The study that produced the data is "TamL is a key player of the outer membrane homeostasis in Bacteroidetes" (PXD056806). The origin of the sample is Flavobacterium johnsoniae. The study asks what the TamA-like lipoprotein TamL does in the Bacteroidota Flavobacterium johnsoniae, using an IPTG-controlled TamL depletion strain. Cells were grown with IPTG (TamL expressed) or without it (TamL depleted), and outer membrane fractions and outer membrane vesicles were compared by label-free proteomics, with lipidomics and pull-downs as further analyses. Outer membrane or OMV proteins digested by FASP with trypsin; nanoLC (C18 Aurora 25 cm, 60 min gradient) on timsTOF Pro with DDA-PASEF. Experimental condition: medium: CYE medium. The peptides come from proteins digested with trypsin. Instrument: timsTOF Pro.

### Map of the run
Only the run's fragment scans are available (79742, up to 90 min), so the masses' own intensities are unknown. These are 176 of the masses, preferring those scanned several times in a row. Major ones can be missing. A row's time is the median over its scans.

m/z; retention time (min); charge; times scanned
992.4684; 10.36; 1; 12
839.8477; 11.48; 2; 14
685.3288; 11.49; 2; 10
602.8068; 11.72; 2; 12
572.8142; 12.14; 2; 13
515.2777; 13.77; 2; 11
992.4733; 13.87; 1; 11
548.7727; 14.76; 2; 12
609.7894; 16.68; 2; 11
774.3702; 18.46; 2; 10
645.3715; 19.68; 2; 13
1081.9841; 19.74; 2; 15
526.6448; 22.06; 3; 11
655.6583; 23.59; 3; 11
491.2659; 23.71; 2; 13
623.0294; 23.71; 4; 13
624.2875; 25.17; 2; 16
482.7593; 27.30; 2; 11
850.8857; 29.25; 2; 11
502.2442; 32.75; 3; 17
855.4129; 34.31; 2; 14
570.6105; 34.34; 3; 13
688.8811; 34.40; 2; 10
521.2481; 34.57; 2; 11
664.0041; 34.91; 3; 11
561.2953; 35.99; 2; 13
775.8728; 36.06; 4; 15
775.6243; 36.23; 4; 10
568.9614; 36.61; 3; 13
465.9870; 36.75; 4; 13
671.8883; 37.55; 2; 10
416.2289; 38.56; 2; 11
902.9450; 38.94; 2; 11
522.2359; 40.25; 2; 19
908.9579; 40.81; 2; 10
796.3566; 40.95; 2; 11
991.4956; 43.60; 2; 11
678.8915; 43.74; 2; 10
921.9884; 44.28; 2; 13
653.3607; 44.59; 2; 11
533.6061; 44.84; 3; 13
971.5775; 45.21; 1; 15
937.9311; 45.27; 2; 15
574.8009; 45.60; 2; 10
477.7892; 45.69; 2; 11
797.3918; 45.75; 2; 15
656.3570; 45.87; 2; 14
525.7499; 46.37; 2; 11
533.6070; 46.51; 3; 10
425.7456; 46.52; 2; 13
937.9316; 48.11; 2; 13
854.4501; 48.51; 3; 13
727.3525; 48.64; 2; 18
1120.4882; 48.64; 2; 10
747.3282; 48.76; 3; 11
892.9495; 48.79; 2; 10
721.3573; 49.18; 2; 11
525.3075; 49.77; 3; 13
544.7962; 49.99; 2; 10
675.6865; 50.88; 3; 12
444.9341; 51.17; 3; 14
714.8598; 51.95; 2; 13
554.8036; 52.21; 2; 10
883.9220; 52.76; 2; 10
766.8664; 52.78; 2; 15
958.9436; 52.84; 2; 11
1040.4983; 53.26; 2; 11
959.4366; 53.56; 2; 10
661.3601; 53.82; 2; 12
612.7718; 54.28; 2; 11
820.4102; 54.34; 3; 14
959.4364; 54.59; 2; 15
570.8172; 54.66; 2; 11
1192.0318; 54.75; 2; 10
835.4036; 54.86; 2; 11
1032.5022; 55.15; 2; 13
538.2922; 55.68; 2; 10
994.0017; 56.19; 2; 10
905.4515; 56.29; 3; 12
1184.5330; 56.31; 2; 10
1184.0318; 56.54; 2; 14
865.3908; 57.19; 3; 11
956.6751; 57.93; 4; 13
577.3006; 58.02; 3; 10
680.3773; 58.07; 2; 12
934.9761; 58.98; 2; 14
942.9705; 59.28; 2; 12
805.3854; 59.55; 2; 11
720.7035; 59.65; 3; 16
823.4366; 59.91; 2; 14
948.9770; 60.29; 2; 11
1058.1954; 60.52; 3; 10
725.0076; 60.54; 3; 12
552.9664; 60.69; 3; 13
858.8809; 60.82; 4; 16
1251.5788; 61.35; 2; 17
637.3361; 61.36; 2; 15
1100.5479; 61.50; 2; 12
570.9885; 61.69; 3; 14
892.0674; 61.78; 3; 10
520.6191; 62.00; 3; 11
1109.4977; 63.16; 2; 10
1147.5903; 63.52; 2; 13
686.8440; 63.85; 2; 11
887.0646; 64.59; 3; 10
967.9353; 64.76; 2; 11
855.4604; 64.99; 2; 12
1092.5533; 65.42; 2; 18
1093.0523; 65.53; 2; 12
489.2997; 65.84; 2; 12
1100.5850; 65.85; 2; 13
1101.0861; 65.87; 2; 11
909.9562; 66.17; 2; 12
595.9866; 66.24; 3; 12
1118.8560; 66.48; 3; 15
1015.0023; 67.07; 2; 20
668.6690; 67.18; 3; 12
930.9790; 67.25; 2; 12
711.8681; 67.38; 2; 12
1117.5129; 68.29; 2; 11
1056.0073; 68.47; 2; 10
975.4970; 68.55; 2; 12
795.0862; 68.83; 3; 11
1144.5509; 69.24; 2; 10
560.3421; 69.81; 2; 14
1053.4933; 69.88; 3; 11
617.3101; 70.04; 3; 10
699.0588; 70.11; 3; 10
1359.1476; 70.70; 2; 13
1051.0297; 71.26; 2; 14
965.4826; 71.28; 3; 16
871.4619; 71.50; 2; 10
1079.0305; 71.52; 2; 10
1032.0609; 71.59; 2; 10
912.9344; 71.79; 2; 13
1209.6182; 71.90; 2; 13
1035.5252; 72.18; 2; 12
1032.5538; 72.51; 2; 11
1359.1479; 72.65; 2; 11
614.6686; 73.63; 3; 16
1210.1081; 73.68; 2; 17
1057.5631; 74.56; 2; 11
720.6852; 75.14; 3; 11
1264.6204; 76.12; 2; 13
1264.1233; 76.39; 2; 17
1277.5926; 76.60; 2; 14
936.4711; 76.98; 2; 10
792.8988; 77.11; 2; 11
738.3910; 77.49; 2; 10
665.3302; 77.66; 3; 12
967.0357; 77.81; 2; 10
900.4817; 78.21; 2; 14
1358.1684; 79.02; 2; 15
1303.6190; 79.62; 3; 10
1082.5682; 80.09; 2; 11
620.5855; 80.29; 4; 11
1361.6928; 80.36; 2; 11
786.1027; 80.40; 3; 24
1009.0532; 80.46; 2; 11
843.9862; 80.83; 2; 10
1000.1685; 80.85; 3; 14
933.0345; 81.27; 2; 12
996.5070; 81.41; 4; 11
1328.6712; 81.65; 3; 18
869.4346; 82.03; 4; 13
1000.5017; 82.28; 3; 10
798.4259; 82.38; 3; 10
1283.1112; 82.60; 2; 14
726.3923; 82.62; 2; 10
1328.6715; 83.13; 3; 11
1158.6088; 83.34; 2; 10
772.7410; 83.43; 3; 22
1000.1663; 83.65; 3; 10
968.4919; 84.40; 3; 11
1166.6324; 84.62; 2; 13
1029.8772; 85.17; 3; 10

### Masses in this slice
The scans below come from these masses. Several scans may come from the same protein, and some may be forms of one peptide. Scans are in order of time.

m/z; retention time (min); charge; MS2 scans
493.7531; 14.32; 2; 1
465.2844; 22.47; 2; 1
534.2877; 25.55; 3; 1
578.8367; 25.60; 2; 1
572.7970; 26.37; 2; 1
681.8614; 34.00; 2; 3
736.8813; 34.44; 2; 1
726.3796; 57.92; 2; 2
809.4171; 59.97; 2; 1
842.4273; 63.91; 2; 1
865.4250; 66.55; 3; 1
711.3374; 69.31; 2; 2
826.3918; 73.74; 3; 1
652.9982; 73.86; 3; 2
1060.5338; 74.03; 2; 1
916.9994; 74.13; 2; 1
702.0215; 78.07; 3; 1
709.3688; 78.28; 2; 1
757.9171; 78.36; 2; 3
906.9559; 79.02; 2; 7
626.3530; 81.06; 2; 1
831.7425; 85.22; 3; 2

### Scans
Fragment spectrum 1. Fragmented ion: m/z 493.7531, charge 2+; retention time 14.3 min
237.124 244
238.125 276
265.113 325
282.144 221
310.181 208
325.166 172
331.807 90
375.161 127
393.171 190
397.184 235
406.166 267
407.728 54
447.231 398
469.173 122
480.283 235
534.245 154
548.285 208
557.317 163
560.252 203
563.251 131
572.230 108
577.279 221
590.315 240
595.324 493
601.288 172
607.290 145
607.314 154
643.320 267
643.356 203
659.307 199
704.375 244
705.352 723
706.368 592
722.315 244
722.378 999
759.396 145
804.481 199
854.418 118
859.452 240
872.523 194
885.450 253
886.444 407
Likeliest peptide: TYQNVAYK (confidence 0.99)
Peaks accounted for: y6 722.378, y6-17 705.352, y7 885.450, a2 237.124, y4 480.283, y2 310.181, b6-18 659.307, b3 393.171, b3-18 375.161

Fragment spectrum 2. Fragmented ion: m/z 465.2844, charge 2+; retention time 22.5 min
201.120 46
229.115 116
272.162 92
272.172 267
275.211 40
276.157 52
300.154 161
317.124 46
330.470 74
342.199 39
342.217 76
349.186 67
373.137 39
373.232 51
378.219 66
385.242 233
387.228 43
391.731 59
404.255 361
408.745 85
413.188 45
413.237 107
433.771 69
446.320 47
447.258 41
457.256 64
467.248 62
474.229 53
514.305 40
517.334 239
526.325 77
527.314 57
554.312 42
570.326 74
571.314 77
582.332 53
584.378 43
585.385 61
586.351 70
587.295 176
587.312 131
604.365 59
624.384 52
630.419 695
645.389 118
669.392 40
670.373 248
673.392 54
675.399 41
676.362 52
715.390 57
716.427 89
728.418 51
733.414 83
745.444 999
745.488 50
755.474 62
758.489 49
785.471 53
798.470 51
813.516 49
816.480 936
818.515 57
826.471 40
Likeliest peptide: IADIIKEK (confidence 0.99)
Peaks accounted for: y6 745.444, y7 816.480, y5 630.419, y3 404.255, y4 517.334, a4 385.242, b3 300.154, b4 413.237, a3 272.162, y7^2+ 408.745, b5 526.325, y2 276.157, y6^2+ 373.232, y6-17 728.418, y7-18 798.470, y3-17 387.228

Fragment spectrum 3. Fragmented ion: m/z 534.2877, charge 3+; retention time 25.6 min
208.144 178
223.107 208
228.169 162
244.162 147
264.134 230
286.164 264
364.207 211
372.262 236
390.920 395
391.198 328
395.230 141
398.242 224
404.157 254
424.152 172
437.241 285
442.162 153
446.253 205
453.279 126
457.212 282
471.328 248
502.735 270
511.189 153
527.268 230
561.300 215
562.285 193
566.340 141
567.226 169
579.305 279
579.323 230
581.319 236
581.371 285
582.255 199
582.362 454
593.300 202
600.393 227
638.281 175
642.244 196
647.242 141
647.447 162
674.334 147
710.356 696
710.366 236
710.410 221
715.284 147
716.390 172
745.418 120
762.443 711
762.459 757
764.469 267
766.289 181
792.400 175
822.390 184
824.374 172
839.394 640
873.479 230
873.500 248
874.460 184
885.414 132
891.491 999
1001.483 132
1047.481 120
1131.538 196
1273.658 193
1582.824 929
Likeliest peptide: KTVSYMEYQVKPK (confidence 0.99)
Peaks accounted for: y7 891.491, y6 762.443, b6 710.356, b7 839.394, y5-17 582.362, YQV internal 391.198, y7-18^2+ 437.241, b5 579.305, y4 471.328, y3 372.262, y7-18 873.479, b4-18 398.242, b5-18 561.300, y7^2+ 446.253, y9^2+ 593.300, b5-17 562.285, y7-17 874.460, YME internal 424.152, y2 244.162, QVKP internal 453.279, y6-17 745.418

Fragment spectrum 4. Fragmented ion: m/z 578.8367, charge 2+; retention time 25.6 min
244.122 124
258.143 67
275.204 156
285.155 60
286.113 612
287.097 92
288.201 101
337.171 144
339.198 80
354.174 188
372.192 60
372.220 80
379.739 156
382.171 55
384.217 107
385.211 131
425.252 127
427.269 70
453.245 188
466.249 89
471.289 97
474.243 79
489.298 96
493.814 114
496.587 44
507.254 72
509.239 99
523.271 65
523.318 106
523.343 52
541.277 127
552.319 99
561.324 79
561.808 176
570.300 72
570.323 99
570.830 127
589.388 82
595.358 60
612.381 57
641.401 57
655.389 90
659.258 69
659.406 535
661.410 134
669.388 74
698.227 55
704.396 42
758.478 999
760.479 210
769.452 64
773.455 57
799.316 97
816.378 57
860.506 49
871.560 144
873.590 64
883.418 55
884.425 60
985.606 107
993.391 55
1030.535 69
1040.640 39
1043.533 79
Likeliest peptide: NGNIVAVVDKK (confidence 0.99)
Peaks accounted for: y7 758.478, b3 286.113, y6 659.406, y2 275.204, y7^2+ 379.739, y8 871.560, p-17^2+ iso1 570.830, y9 985.606, p-17^2+ 570.323, y4-18 471.289, y4 489.298, y3-18 372.220, y8-18^2+ 427.269, GNI internal 285.155, y6-18 641.401, b4-17 382.171

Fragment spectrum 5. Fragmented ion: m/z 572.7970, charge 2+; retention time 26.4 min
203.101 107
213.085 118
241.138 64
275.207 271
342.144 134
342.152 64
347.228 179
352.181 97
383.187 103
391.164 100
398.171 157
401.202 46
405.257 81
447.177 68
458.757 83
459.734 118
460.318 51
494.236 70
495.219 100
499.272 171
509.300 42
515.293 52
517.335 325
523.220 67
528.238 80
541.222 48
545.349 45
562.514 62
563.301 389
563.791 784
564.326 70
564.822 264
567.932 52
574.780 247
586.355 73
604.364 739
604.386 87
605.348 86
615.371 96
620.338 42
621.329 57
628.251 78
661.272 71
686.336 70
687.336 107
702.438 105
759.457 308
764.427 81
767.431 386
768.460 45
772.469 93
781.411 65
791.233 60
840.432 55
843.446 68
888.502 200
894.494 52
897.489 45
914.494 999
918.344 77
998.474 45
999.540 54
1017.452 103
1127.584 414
Likeliest peptide: ETFYSIEKK (confidence 0.99)
Peaks accounted for: y7 914.494, p-18^2+ 563.791, y5 604.364, y6 767.431, y4 517.335, y2 275.207, y8-18^2+ 499.272, FYS internal 398.171, b2-18 213.085, a2 203.101, b5 628.251, y5-18 586.355, b4-18 523.220, b4 541.222, y7-17 897.489, b8 998.474

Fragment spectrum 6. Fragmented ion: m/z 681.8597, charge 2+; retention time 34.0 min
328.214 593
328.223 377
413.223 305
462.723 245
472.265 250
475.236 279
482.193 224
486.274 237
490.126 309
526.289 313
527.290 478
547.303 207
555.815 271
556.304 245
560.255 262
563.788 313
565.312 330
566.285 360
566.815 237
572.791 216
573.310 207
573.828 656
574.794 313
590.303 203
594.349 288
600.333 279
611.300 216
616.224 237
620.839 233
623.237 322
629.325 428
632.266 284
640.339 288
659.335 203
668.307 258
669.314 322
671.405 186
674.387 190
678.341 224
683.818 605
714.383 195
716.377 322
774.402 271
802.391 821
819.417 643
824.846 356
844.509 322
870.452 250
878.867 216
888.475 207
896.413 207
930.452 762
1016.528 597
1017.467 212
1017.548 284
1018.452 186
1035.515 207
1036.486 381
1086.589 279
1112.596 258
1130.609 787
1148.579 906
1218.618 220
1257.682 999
Likeliest peptide: TLISENKTELQS (confidence 0.99)
Peaks accounted for: b11 1257.682, y10 1148.579, y7-17 802.391, y8-18 930.452, y7 819.417, b9 1016.528, b3 328.223, y10-17^2+ 566.285, b10^2+ 565.312, b5-18 526.289, y10^2+ 574.794, b6-18 640.339, y5-17 560.255, b10-17 1112.596, b8-17 870.452, b10-18^2+ 556.304, y9-18 1017.467, y9 1035.515, y9-17 1018.452

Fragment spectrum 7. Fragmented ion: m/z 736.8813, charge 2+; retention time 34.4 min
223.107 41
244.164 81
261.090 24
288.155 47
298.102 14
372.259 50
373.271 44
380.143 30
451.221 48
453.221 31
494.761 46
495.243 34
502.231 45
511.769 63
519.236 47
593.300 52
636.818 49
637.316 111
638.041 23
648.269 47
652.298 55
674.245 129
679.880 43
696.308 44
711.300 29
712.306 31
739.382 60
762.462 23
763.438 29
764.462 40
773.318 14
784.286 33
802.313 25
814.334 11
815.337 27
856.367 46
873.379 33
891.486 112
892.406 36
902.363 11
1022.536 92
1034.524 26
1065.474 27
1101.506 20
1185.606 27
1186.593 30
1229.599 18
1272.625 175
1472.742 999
Relative to scan 3, the neutral mass is about 128.09 Da lighter. Recurring here: that scan's y2, y3, y7 and y9^2+. Moved by the same mass: that scan's b5 to 451.221 (b4 here), b7 to 711.300 (b6 here).
Likeliest peptide: TVSYMEYQVKPK (confidence 0.99)
Peaks accounted for: p 1472.742, y10 1272.625, y7 891.486, y8 1022.536, y2 244.164, y8^2+ 511.769, y9^2+ 593.300, y3 372.259, y10^2+ 636.818, b4 451.221, b3 288.155, b7-18 856.367, b6 711.300, y9 1185.606, y6 762.462, b9 1101.506, b10 1229.599

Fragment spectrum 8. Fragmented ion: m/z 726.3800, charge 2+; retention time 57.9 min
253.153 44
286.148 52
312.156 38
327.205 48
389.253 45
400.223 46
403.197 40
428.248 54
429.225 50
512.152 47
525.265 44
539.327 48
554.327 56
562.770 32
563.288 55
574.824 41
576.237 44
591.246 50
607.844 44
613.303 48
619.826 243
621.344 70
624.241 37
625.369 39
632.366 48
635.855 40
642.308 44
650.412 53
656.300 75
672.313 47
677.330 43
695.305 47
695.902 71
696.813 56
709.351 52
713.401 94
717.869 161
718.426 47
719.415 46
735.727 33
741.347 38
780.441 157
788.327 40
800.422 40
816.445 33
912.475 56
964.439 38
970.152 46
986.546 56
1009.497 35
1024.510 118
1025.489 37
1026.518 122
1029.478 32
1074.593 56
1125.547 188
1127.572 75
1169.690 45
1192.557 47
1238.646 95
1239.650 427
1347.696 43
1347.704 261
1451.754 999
Likeliest peptide: NVITDEMLFNKK (confidence 0.90)
Peaks accounted for: p 1451.754, y10^2+ 619.826, y9 1125.547, p-17^2+ 717.869, y6 780.441, y8 1024.510, y10 1238.646, y9^2+ 563.288, b4 428.248, b3 327.205, y5-17 632.366, b6 672.313, y3 389.253, b5-18 525.265

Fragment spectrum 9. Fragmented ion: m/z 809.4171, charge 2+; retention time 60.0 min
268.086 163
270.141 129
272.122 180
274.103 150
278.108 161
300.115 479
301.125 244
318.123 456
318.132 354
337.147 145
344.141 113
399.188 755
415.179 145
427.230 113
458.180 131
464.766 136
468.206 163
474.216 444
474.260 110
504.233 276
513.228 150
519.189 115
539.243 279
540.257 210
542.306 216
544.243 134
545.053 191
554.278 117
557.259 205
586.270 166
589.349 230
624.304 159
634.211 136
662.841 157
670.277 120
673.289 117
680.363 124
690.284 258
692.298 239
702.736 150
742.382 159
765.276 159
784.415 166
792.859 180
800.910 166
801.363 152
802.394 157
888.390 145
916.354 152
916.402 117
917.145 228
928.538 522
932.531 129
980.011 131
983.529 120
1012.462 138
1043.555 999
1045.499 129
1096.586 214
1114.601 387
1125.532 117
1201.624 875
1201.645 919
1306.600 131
Likeliest peptide: SETVSADPEIVELTK (confidence 0.99)
Peaks accounted for: y9 1043.555, y11 1201.624, b4-18 399.188, y8 928.538, b3-18 300.115, y10 1114.601, b3 318.132, b5 504.233, b7 690.284, y5 589.349, y10-18 1096.586, b6-18 557.259, p-17^2+ 800.910, SAD internal 274.103, a9 888.390, y8^2+ 464.766, b9 916.402

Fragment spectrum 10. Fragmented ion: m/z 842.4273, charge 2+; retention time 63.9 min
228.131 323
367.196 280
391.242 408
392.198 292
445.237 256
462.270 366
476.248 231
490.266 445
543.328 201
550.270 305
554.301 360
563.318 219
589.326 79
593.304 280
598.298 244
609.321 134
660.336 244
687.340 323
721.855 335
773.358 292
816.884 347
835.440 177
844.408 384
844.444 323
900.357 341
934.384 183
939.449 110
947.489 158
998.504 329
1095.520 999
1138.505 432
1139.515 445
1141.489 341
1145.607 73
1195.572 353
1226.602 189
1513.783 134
Likeliest peptide: LNYVVMETGNTAMIK (confidence 0.99)
Peaks accounted for: y10 1095.520, b4 490.266, y3 391.242, y4 462.270, b2 228.131, y6-17 660.336, NYVV internal 476.248, y5 563.318, y8 835.440, b5 589.326

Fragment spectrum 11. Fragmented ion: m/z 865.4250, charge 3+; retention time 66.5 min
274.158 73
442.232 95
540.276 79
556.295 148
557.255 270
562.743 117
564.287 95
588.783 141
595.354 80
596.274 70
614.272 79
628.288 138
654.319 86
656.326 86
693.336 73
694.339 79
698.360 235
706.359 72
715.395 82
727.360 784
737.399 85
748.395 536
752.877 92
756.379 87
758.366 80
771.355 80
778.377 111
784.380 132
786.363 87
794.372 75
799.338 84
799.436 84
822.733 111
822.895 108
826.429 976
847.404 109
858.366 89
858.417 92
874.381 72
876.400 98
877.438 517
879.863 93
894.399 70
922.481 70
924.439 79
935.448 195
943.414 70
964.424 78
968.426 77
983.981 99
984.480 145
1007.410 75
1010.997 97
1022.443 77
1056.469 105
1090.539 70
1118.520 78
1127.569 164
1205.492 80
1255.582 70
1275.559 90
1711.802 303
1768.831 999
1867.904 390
Likeliest peptide: LQEADAVVGPFYQNNAESTANSLR (confidence 0.90)
Peaks accounted for: y16 1768.831, b8 826.429, b7 727.360, y7 748.395, y8 877.438, y17 1867.904, y15 1711.802, b5 557.255, b11 1127.569, y18^2+ iso1 984.480, y11^2+ 588.783, b6 628.288, y15-18^2+ 847.404, y18^2+ 983.981, y16-17^2+ 876.400, y19-17^2+ 1010.997, b4 442.232

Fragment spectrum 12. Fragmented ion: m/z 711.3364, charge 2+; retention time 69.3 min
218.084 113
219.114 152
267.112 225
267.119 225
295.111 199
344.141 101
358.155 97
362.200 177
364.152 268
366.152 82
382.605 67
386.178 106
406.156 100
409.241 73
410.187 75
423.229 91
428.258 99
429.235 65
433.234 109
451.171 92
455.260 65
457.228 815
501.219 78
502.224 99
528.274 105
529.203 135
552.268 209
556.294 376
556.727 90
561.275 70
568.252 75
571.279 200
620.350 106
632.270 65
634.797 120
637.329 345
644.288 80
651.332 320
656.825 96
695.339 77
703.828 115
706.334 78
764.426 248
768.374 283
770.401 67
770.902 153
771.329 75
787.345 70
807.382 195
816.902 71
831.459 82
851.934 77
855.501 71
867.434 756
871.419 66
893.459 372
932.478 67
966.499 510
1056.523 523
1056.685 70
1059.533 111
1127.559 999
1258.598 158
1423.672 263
Likeliest peptide: YMAYEIVEFEK (confidence 0.99)
Peaks accounted for: y9 1127.559, y8 1056.523, y7 893.459, y5 651.332, AYE internal 364.152, y6 764.426, a2 267.119, y4 552.268, b2 295.111, y10 1258.598, b4 529.203, y3 423.229, b3 366.152, a4 501.219, b6 771.329
Likely interfering peptide: LDEVVVMGFASQK (2+), giving y3 362.200, b4 457.228, b5 556.294, y6 637.329, y7 768.374, y8 867.434, y9 966.499

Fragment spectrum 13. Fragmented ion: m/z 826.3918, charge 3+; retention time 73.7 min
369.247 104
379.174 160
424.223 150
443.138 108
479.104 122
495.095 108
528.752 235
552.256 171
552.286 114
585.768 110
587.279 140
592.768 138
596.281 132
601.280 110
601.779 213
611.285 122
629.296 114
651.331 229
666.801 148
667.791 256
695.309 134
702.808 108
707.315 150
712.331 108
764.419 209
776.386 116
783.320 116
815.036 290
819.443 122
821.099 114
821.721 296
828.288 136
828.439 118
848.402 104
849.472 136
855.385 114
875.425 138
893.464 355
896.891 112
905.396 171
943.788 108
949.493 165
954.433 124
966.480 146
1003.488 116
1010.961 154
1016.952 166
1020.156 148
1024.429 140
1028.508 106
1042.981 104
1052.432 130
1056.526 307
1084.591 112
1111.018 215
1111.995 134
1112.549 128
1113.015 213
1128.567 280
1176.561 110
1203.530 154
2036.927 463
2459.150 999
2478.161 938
Relative to scan 12, this peptide measures about 1055.50 Da heavier. The peaks in common include scan 12's y4, y5, y6, y7 and y8.
Likeliest peptide: QQALENDEKYMAYEIVEFEK (confidence 0.90)
Peaks accounted for: y16 2036.927, y7 893.464, y8 1056.526, b9^2+ 528.752, y5 651.331, y18^2+ 1111.018, b10-17^2+ 601.779, y6 764.419, y4 552.256, b15-17^2+ 905.396, b4-17 424.223, b11-18^2+ 666.801, y15^2+ 954.433, b5-18 552.286, b10-18^2+ 601.280, b12-17^2+ 702.808

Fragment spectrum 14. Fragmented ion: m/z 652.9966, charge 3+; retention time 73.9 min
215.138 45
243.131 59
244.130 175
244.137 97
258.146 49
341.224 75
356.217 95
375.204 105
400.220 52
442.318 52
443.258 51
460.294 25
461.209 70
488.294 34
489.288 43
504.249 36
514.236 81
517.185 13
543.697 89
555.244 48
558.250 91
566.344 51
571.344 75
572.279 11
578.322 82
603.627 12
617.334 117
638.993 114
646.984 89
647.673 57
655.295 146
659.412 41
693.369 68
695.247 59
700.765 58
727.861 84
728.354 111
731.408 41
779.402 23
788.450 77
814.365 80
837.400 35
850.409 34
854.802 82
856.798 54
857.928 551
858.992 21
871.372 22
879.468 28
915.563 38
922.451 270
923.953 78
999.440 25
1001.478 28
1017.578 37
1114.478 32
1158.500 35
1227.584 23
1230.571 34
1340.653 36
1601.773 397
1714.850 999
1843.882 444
Likeliest peptide: IELFNILDKSETYDEK (confidence 0.99)
Peaks accounted for: y14 1714.850, y14^2+ 857.928, y15 1843.882, y13 1601.773, y15^2+ 922.451, DK internal 244.130, y5 655.295, b5 617.334, LFN internal 375.204, b3 356.217, p-18^3+ 646.984, y12^2+ 727.861, b10-18^2+ 578.322, b12-18^2+ 693.369, b2 243.131, y2-18 258.146, a2 215.138, y11 1340.653, y9 1114.478, y10 1227.584, y7 871.372

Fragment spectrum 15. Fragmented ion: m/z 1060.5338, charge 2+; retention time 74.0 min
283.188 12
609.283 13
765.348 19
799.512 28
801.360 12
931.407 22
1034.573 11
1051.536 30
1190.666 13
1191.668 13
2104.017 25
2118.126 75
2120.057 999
Likeliest peptide: YKGDGM(+15.99)YVGVTPALFINMK (confidence 0.60)
Peaks accounted for: p 2120.057, p-18^2+ 1051.536, y11 iso1 1191.668, y11 1190.666, y9 1034.573

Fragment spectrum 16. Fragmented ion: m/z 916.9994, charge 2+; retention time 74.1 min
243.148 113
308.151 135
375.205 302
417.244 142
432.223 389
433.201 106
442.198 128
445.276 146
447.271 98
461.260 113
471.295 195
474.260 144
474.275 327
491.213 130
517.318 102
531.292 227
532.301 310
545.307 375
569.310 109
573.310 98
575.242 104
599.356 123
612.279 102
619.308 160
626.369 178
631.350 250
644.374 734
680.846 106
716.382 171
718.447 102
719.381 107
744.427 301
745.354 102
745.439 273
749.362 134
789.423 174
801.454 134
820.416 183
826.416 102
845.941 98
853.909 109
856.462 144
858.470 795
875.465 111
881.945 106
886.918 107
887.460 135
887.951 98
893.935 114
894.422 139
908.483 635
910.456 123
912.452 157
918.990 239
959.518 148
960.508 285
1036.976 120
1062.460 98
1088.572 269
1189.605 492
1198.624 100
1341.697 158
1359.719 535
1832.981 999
Likeliest peptide: GVVFAGLTETGGLDAANLK (confidence 0.90)
Peaks accounted for: p 1832.981, y9 858.470, b7 644.374, p-17^2+ 908.483, y14 1359.719, y12 1189.605, b5 474.275, VFAG internal 375.205, y7 744.427, y11 1088.572, y6 631.350, b6 531.292, b7-18 626.369, y16^2+ 789.423, y14-18 1341.697, y10 959.518, y4 445.276, b9-18 856.462, y8 801.454

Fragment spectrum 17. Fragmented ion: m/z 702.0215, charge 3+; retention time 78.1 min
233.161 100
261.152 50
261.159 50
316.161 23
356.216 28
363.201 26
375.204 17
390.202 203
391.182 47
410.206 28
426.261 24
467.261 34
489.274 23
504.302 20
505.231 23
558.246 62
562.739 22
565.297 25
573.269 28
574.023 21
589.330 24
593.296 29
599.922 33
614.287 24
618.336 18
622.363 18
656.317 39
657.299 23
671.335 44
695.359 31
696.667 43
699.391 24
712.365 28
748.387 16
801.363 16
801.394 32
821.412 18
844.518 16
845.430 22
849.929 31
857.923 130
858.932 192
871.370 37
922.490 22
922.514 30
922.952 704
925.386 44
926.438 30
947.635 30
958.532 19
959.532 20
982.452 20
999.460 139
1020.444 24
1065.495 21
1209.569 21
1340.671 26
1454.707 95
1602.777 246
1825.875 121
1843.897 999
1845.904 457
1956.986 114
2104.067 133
Against scan 14, this peptide measures about 147.07 Da heavier. Recurring here: scan 14's y7, y11, y14^2+ and y15. Moved by the same mass, divided by the ion's charge: that scan's b2 to 390.202 (b3 here), y12^2+ to 801.394 (y13^2+ here).
Likeliest peptide: FIELFNILDKSETYDEK (confidence 0.99)
Peaks accounted for: y15 1843.897, b3 390.202, y8 999.460, y14^2+ 857.923, y15-18 1825.875, y16 1956.986, a2 233.161, y12 1454.707, b2 261.159, y3 391.182, y7 871.370, y13^2+ 801.394, IEL internal 356.216, y11 1340.671, y10^2+ 614.287, y10-18 1209.569, y8-17 982.452, LFN internal 375.204

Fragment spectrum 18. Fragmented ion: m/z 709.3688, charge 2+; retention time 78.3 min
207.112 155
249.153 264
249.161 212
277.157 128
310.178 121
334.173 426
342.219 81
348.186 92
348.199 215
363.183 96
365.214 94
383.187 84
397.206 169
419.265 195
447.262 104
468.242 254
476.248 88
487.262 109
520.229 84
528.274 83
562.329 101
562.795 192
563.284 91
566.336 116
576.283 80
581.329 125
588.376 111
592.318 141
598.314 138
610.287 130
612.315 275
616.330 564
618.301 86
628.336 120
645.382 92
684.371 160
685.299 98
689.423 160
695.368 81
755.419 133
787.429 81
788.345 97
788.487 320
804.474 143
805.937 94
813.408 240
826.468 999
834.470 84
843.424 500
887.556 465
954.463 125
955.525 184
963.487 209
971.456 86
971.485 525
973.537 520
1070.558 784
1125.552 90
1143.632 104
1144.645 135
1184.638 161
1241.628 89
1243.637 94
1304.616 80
Likeliest peptide: SFLVQDFLASYK (confidence 0.99)
Peaks accounted for: y9 1070.558, y8 971.485, y7 843.424, y4 468.242, a4 419.265, y3 397.206, a2 207.112, y10^2+ 592.318, y5 581.329, y8-17 954.463, y2 310.178, b4 447.262, b3 348.186

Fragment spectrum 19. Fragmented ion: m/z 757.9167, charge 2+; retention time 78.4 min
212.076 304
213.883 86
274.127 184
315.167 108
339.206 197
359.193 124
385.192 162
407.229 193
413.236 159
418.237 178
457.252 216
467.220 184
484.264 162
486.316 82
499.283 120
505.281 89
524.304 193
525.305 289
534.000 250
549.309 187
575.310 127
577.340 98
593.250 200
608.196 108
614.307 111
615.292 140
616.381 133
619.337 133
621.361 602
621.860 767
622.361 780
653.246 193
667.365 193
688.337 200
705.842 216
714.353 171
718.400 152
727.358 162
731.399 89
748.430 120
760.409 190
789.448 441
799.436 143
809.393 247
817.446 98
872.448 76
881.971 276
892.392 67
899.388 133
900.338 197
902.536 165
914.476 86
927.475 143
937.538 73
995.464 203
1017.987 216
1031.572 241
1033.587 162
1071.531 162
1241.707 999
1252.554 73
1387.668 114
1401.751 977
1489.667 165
Likeliest peptide: IC(+57.02)PLEIAVNTISGK (confidence 0.99)
Peaks accounted for: y12 1241.707, y13 1401.751, y12^2+ iso2 622.361, y12^2+ iso1 621.860, y12^2+ 621.361, y8 789.448, y10 1031.572, b2 274.127, y9 902.536, b4 484.264, y7 718.400, y6 619.337, TISG internal 359.193, VNT internal 315.167

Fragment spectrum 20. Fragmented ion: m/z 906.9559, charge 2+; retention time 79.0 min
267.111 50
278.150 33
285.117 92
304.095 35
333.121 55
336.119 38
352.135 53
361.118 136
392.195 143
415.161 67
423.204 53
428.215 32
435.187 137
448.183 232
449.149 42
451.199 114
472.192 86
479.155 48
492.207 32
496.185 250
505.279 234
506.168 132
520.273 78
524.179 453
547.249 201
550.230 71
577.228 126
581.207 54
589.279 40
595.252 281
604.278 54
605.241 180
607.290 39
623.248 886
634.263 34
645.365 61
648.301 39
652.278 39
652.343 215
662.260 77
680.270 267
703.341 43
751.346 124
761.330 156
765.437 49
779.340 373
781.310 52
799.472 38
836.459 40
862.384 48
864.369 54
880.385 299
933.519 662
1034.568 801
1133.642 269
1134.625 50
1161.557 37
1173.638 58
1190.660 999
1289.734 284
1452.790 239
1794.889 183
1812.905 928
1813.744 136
Likeliest peptide: GDGMYVGVTPALFINMK (confidence 0.99)
Peaks accounted for: y11 1190.660, p 1812.905, b6 623.248, y9 1034.568, y8 933.519, b5 524.179, b8 779.340, b9 880.385, y12 1289.734, a6 595.252, y10 1133.642, b7 680.270, a5 496.185, y13 1452.790, y4 505.279, y5 652.343, b6-18 605.241, b8-18 761.330, y3 392.195, b4 361.118, b5-18 506.168, a8 751.346, GMYV internal 451.199, b7-18 662.260, y12^2+ 645.365, y11-17 1173.638, a4 333.121, y6 765.437, b9-18 862.384, y7 836.459, a7 652.278, b12 1161.557, DGM internal 304.095, y2 278.150

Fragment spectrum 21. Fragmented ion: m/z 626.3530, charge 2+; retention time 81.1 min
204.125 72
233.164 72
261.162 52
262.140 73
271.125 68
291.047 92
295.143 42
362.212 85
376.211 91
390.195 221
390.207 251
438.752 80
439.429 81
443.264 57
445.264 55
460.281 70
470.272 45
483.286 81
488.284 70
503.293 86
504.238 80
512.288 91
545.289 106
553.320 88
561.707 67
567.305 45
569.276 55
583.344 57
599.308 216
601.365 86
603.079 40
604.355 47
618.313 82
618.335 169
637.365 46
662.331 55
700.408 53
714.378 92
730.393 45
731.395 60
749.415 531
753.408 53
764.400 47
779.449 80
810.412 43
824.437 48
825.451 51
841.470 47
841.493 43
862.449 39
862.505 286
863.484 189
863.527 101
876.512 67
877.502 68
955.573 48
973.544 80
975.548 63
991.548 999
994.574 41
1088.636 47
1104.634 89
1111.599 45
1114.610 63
Relative to scan 17, the neutral mass is about 852.35 Da lighter. The peaks in common include scan 17's b2 and b3. Moved by the same mass: that scan's y15 to 991.548 (y8 here), y16 to 1104.634 (y9 here).
Likeliest peptide: FIELFNILDK (confidence 0.99)
Peaks accounted for: y8 991.548, y6 749.415, y7 862.505, b3 390.207, y9 1104.634, b4 503.293, a3 362.212, b8-17 973.544, y2 262.140, a2 233.164, b2 261.162, b6 764.400

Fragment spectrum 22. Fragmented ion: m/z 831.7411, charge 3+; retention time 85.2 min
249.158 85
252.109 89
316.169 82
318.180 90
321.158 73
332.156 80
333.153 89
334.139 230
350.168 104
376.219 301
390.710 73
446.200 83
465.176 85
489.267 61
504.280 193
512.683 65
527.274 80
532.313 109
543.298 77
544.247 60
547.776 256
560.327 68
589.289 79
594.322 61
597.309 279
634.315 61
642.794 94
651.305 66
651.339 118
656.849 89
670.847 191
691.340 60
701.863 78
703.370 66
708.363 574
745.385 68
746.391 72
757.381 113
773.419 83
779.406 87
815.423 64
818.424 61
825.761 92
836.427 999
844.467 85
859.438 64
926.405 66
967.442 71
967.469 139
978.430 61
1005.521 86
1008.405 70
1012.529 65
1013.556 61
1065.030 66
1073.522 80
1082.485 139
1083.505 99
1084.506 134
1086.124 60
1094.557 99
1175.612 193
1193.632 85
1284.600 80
Likeliest peptide: YSVPLSQTFAVFADMGAGFQTQK (confidence 0.99)
Peaks accounted for: y8 836.427, y6 708.363, y3 376.219, FAD internal 334.139, y4 504.280, b11-18 1175.612, y9 967.469, y10 1082.485, y5 651.339, b7-18 757.381, b3 350.168, b10 1094.557, FAV internal 318.180, y7 779.406, b9-18 1005.521, b11 1193.632, b3-18 332.156, y5-17 634.315, y8-18 818.424, y6-17 691.340

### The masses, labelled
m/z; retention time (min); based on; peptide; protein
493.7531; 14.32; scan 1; TYQNVAYK; Uncharacterized membrane protein YccC (A0A1M5P8F5)
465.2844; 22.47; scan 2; IADIIKEK; Uncharacterized protein (A0A1M5SST7)
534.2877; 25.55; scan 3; KTVSYMEYQVKPK; Peptidoglycan-binding LysM (A5FHB6)
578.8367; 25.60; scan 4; NGNIVAVVDKK; Peptidoglycan-binding LysM (A5FHB6)
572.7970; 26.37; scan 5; ETFYSIEKK; Peptidoglycan-binding LysM (A5FHB6)
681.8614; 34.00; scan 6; TLISENKTELQS; Transcriptional regulator, HxlR family (A0A1M7BJJ4)
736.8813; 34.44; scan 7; TVSYMEYQVKPK; Peptidoglycan-binding LysM (A5FHB6)
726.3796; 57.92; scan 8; NVITDEMLFNKK; Protein kinase domain-containing protein (A5FNW3)
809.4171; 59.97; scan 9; SETVSADPEIVELTK; Peptidoglycan-binding LysM (A5FHB6)
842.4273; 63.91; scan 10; LNYVVMETGNTAMIK; Peptidoglycan-binding LysM (A5FHB6)
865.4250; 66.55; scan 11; LQEADAVVGPFYQNNAESTANSLR; Peptidoglycan-binding LysM (A5FHB6)
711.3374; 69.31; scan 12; YMAYEIVEFEK; Uncharacterized protein (A0A1M5SST7)
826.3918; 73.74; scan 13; QQALENDEKYMAYEIVEFEK; Uncharacterized protein (A0A1M5SST7)
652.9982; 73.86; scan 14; IELFNILDKSETYDEK; Uncharacterized protein (A0A1M5SST7)
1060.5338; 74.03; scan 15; YKGDGM(+15.99)YVGVTPALFINMK (uncertain); Outer membrane protein beta-barrel domain-containing protein (O30488), if the peptide is right
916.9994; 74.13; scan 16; GVVFAGLTETGGLDAANLK; Peptidoglycan-binding LysM (A5FHB6)
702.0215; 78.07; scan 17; FIELFNILDKSETYDEK; Uncharacterized protein (A0A1M5SST7)
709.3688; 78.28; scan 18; SFLVQDFLASYK; Uncharacterized protein (A0A1M5SST7)
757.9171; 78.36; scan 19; IC(+57.02)PLEIAVNTISGK; Transcriptional regulator, HxlR family (A0A1M7BJJ4)
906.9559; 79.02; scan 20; GDGMYVGVTPALFINMK; Outer membrane protein beta-barrel domain-containing protein (O30488)
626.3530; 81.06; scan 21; FIELFNILDK; Uncharacterized protein (A0A1M5SST7)
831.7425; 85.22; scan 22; YSVPLSQTFAVFADMGAGFQTQK; Outer membrane protein beta-barrel domain-containing protein (O30488)

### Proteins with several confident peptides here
- Scans 2, 12, 13, 14, 17, 18 and 21: 7 peptides of Uncharacterized protein (SAMN05444388_110120, A0A1M5SST7). These scans cover residues 39-55, 124-143, 236-247 and 501-508 of its 514 residues.
- Scans 3, 4, 5, 7, 9, 10, 11 and 16: 8 peptides of Peptidoglycan-binding LysM (Fjoh_2379, A5FHB6). These scans cover residues 101-109, 232-244, 327-341, 428-451, 494-504, 518-536 and 544-558 of its 698 residues.
- Scans 6 and 19: 2 peptides of Transcriptional regulator, HxlR family (SAMN05444388_105229, A0A1M7BJJ4). These scans cover residues 12-25 and 105-116 of its 116 residues.
- Scans 20 and 22: 2 peptides of Outer membrane protein beta-barrel domain-containing protein (SAMN05444388_101417, O30488). These scans cover residues 96-118 and 133-149 of its 194 residues. Scan 15 may belong here too.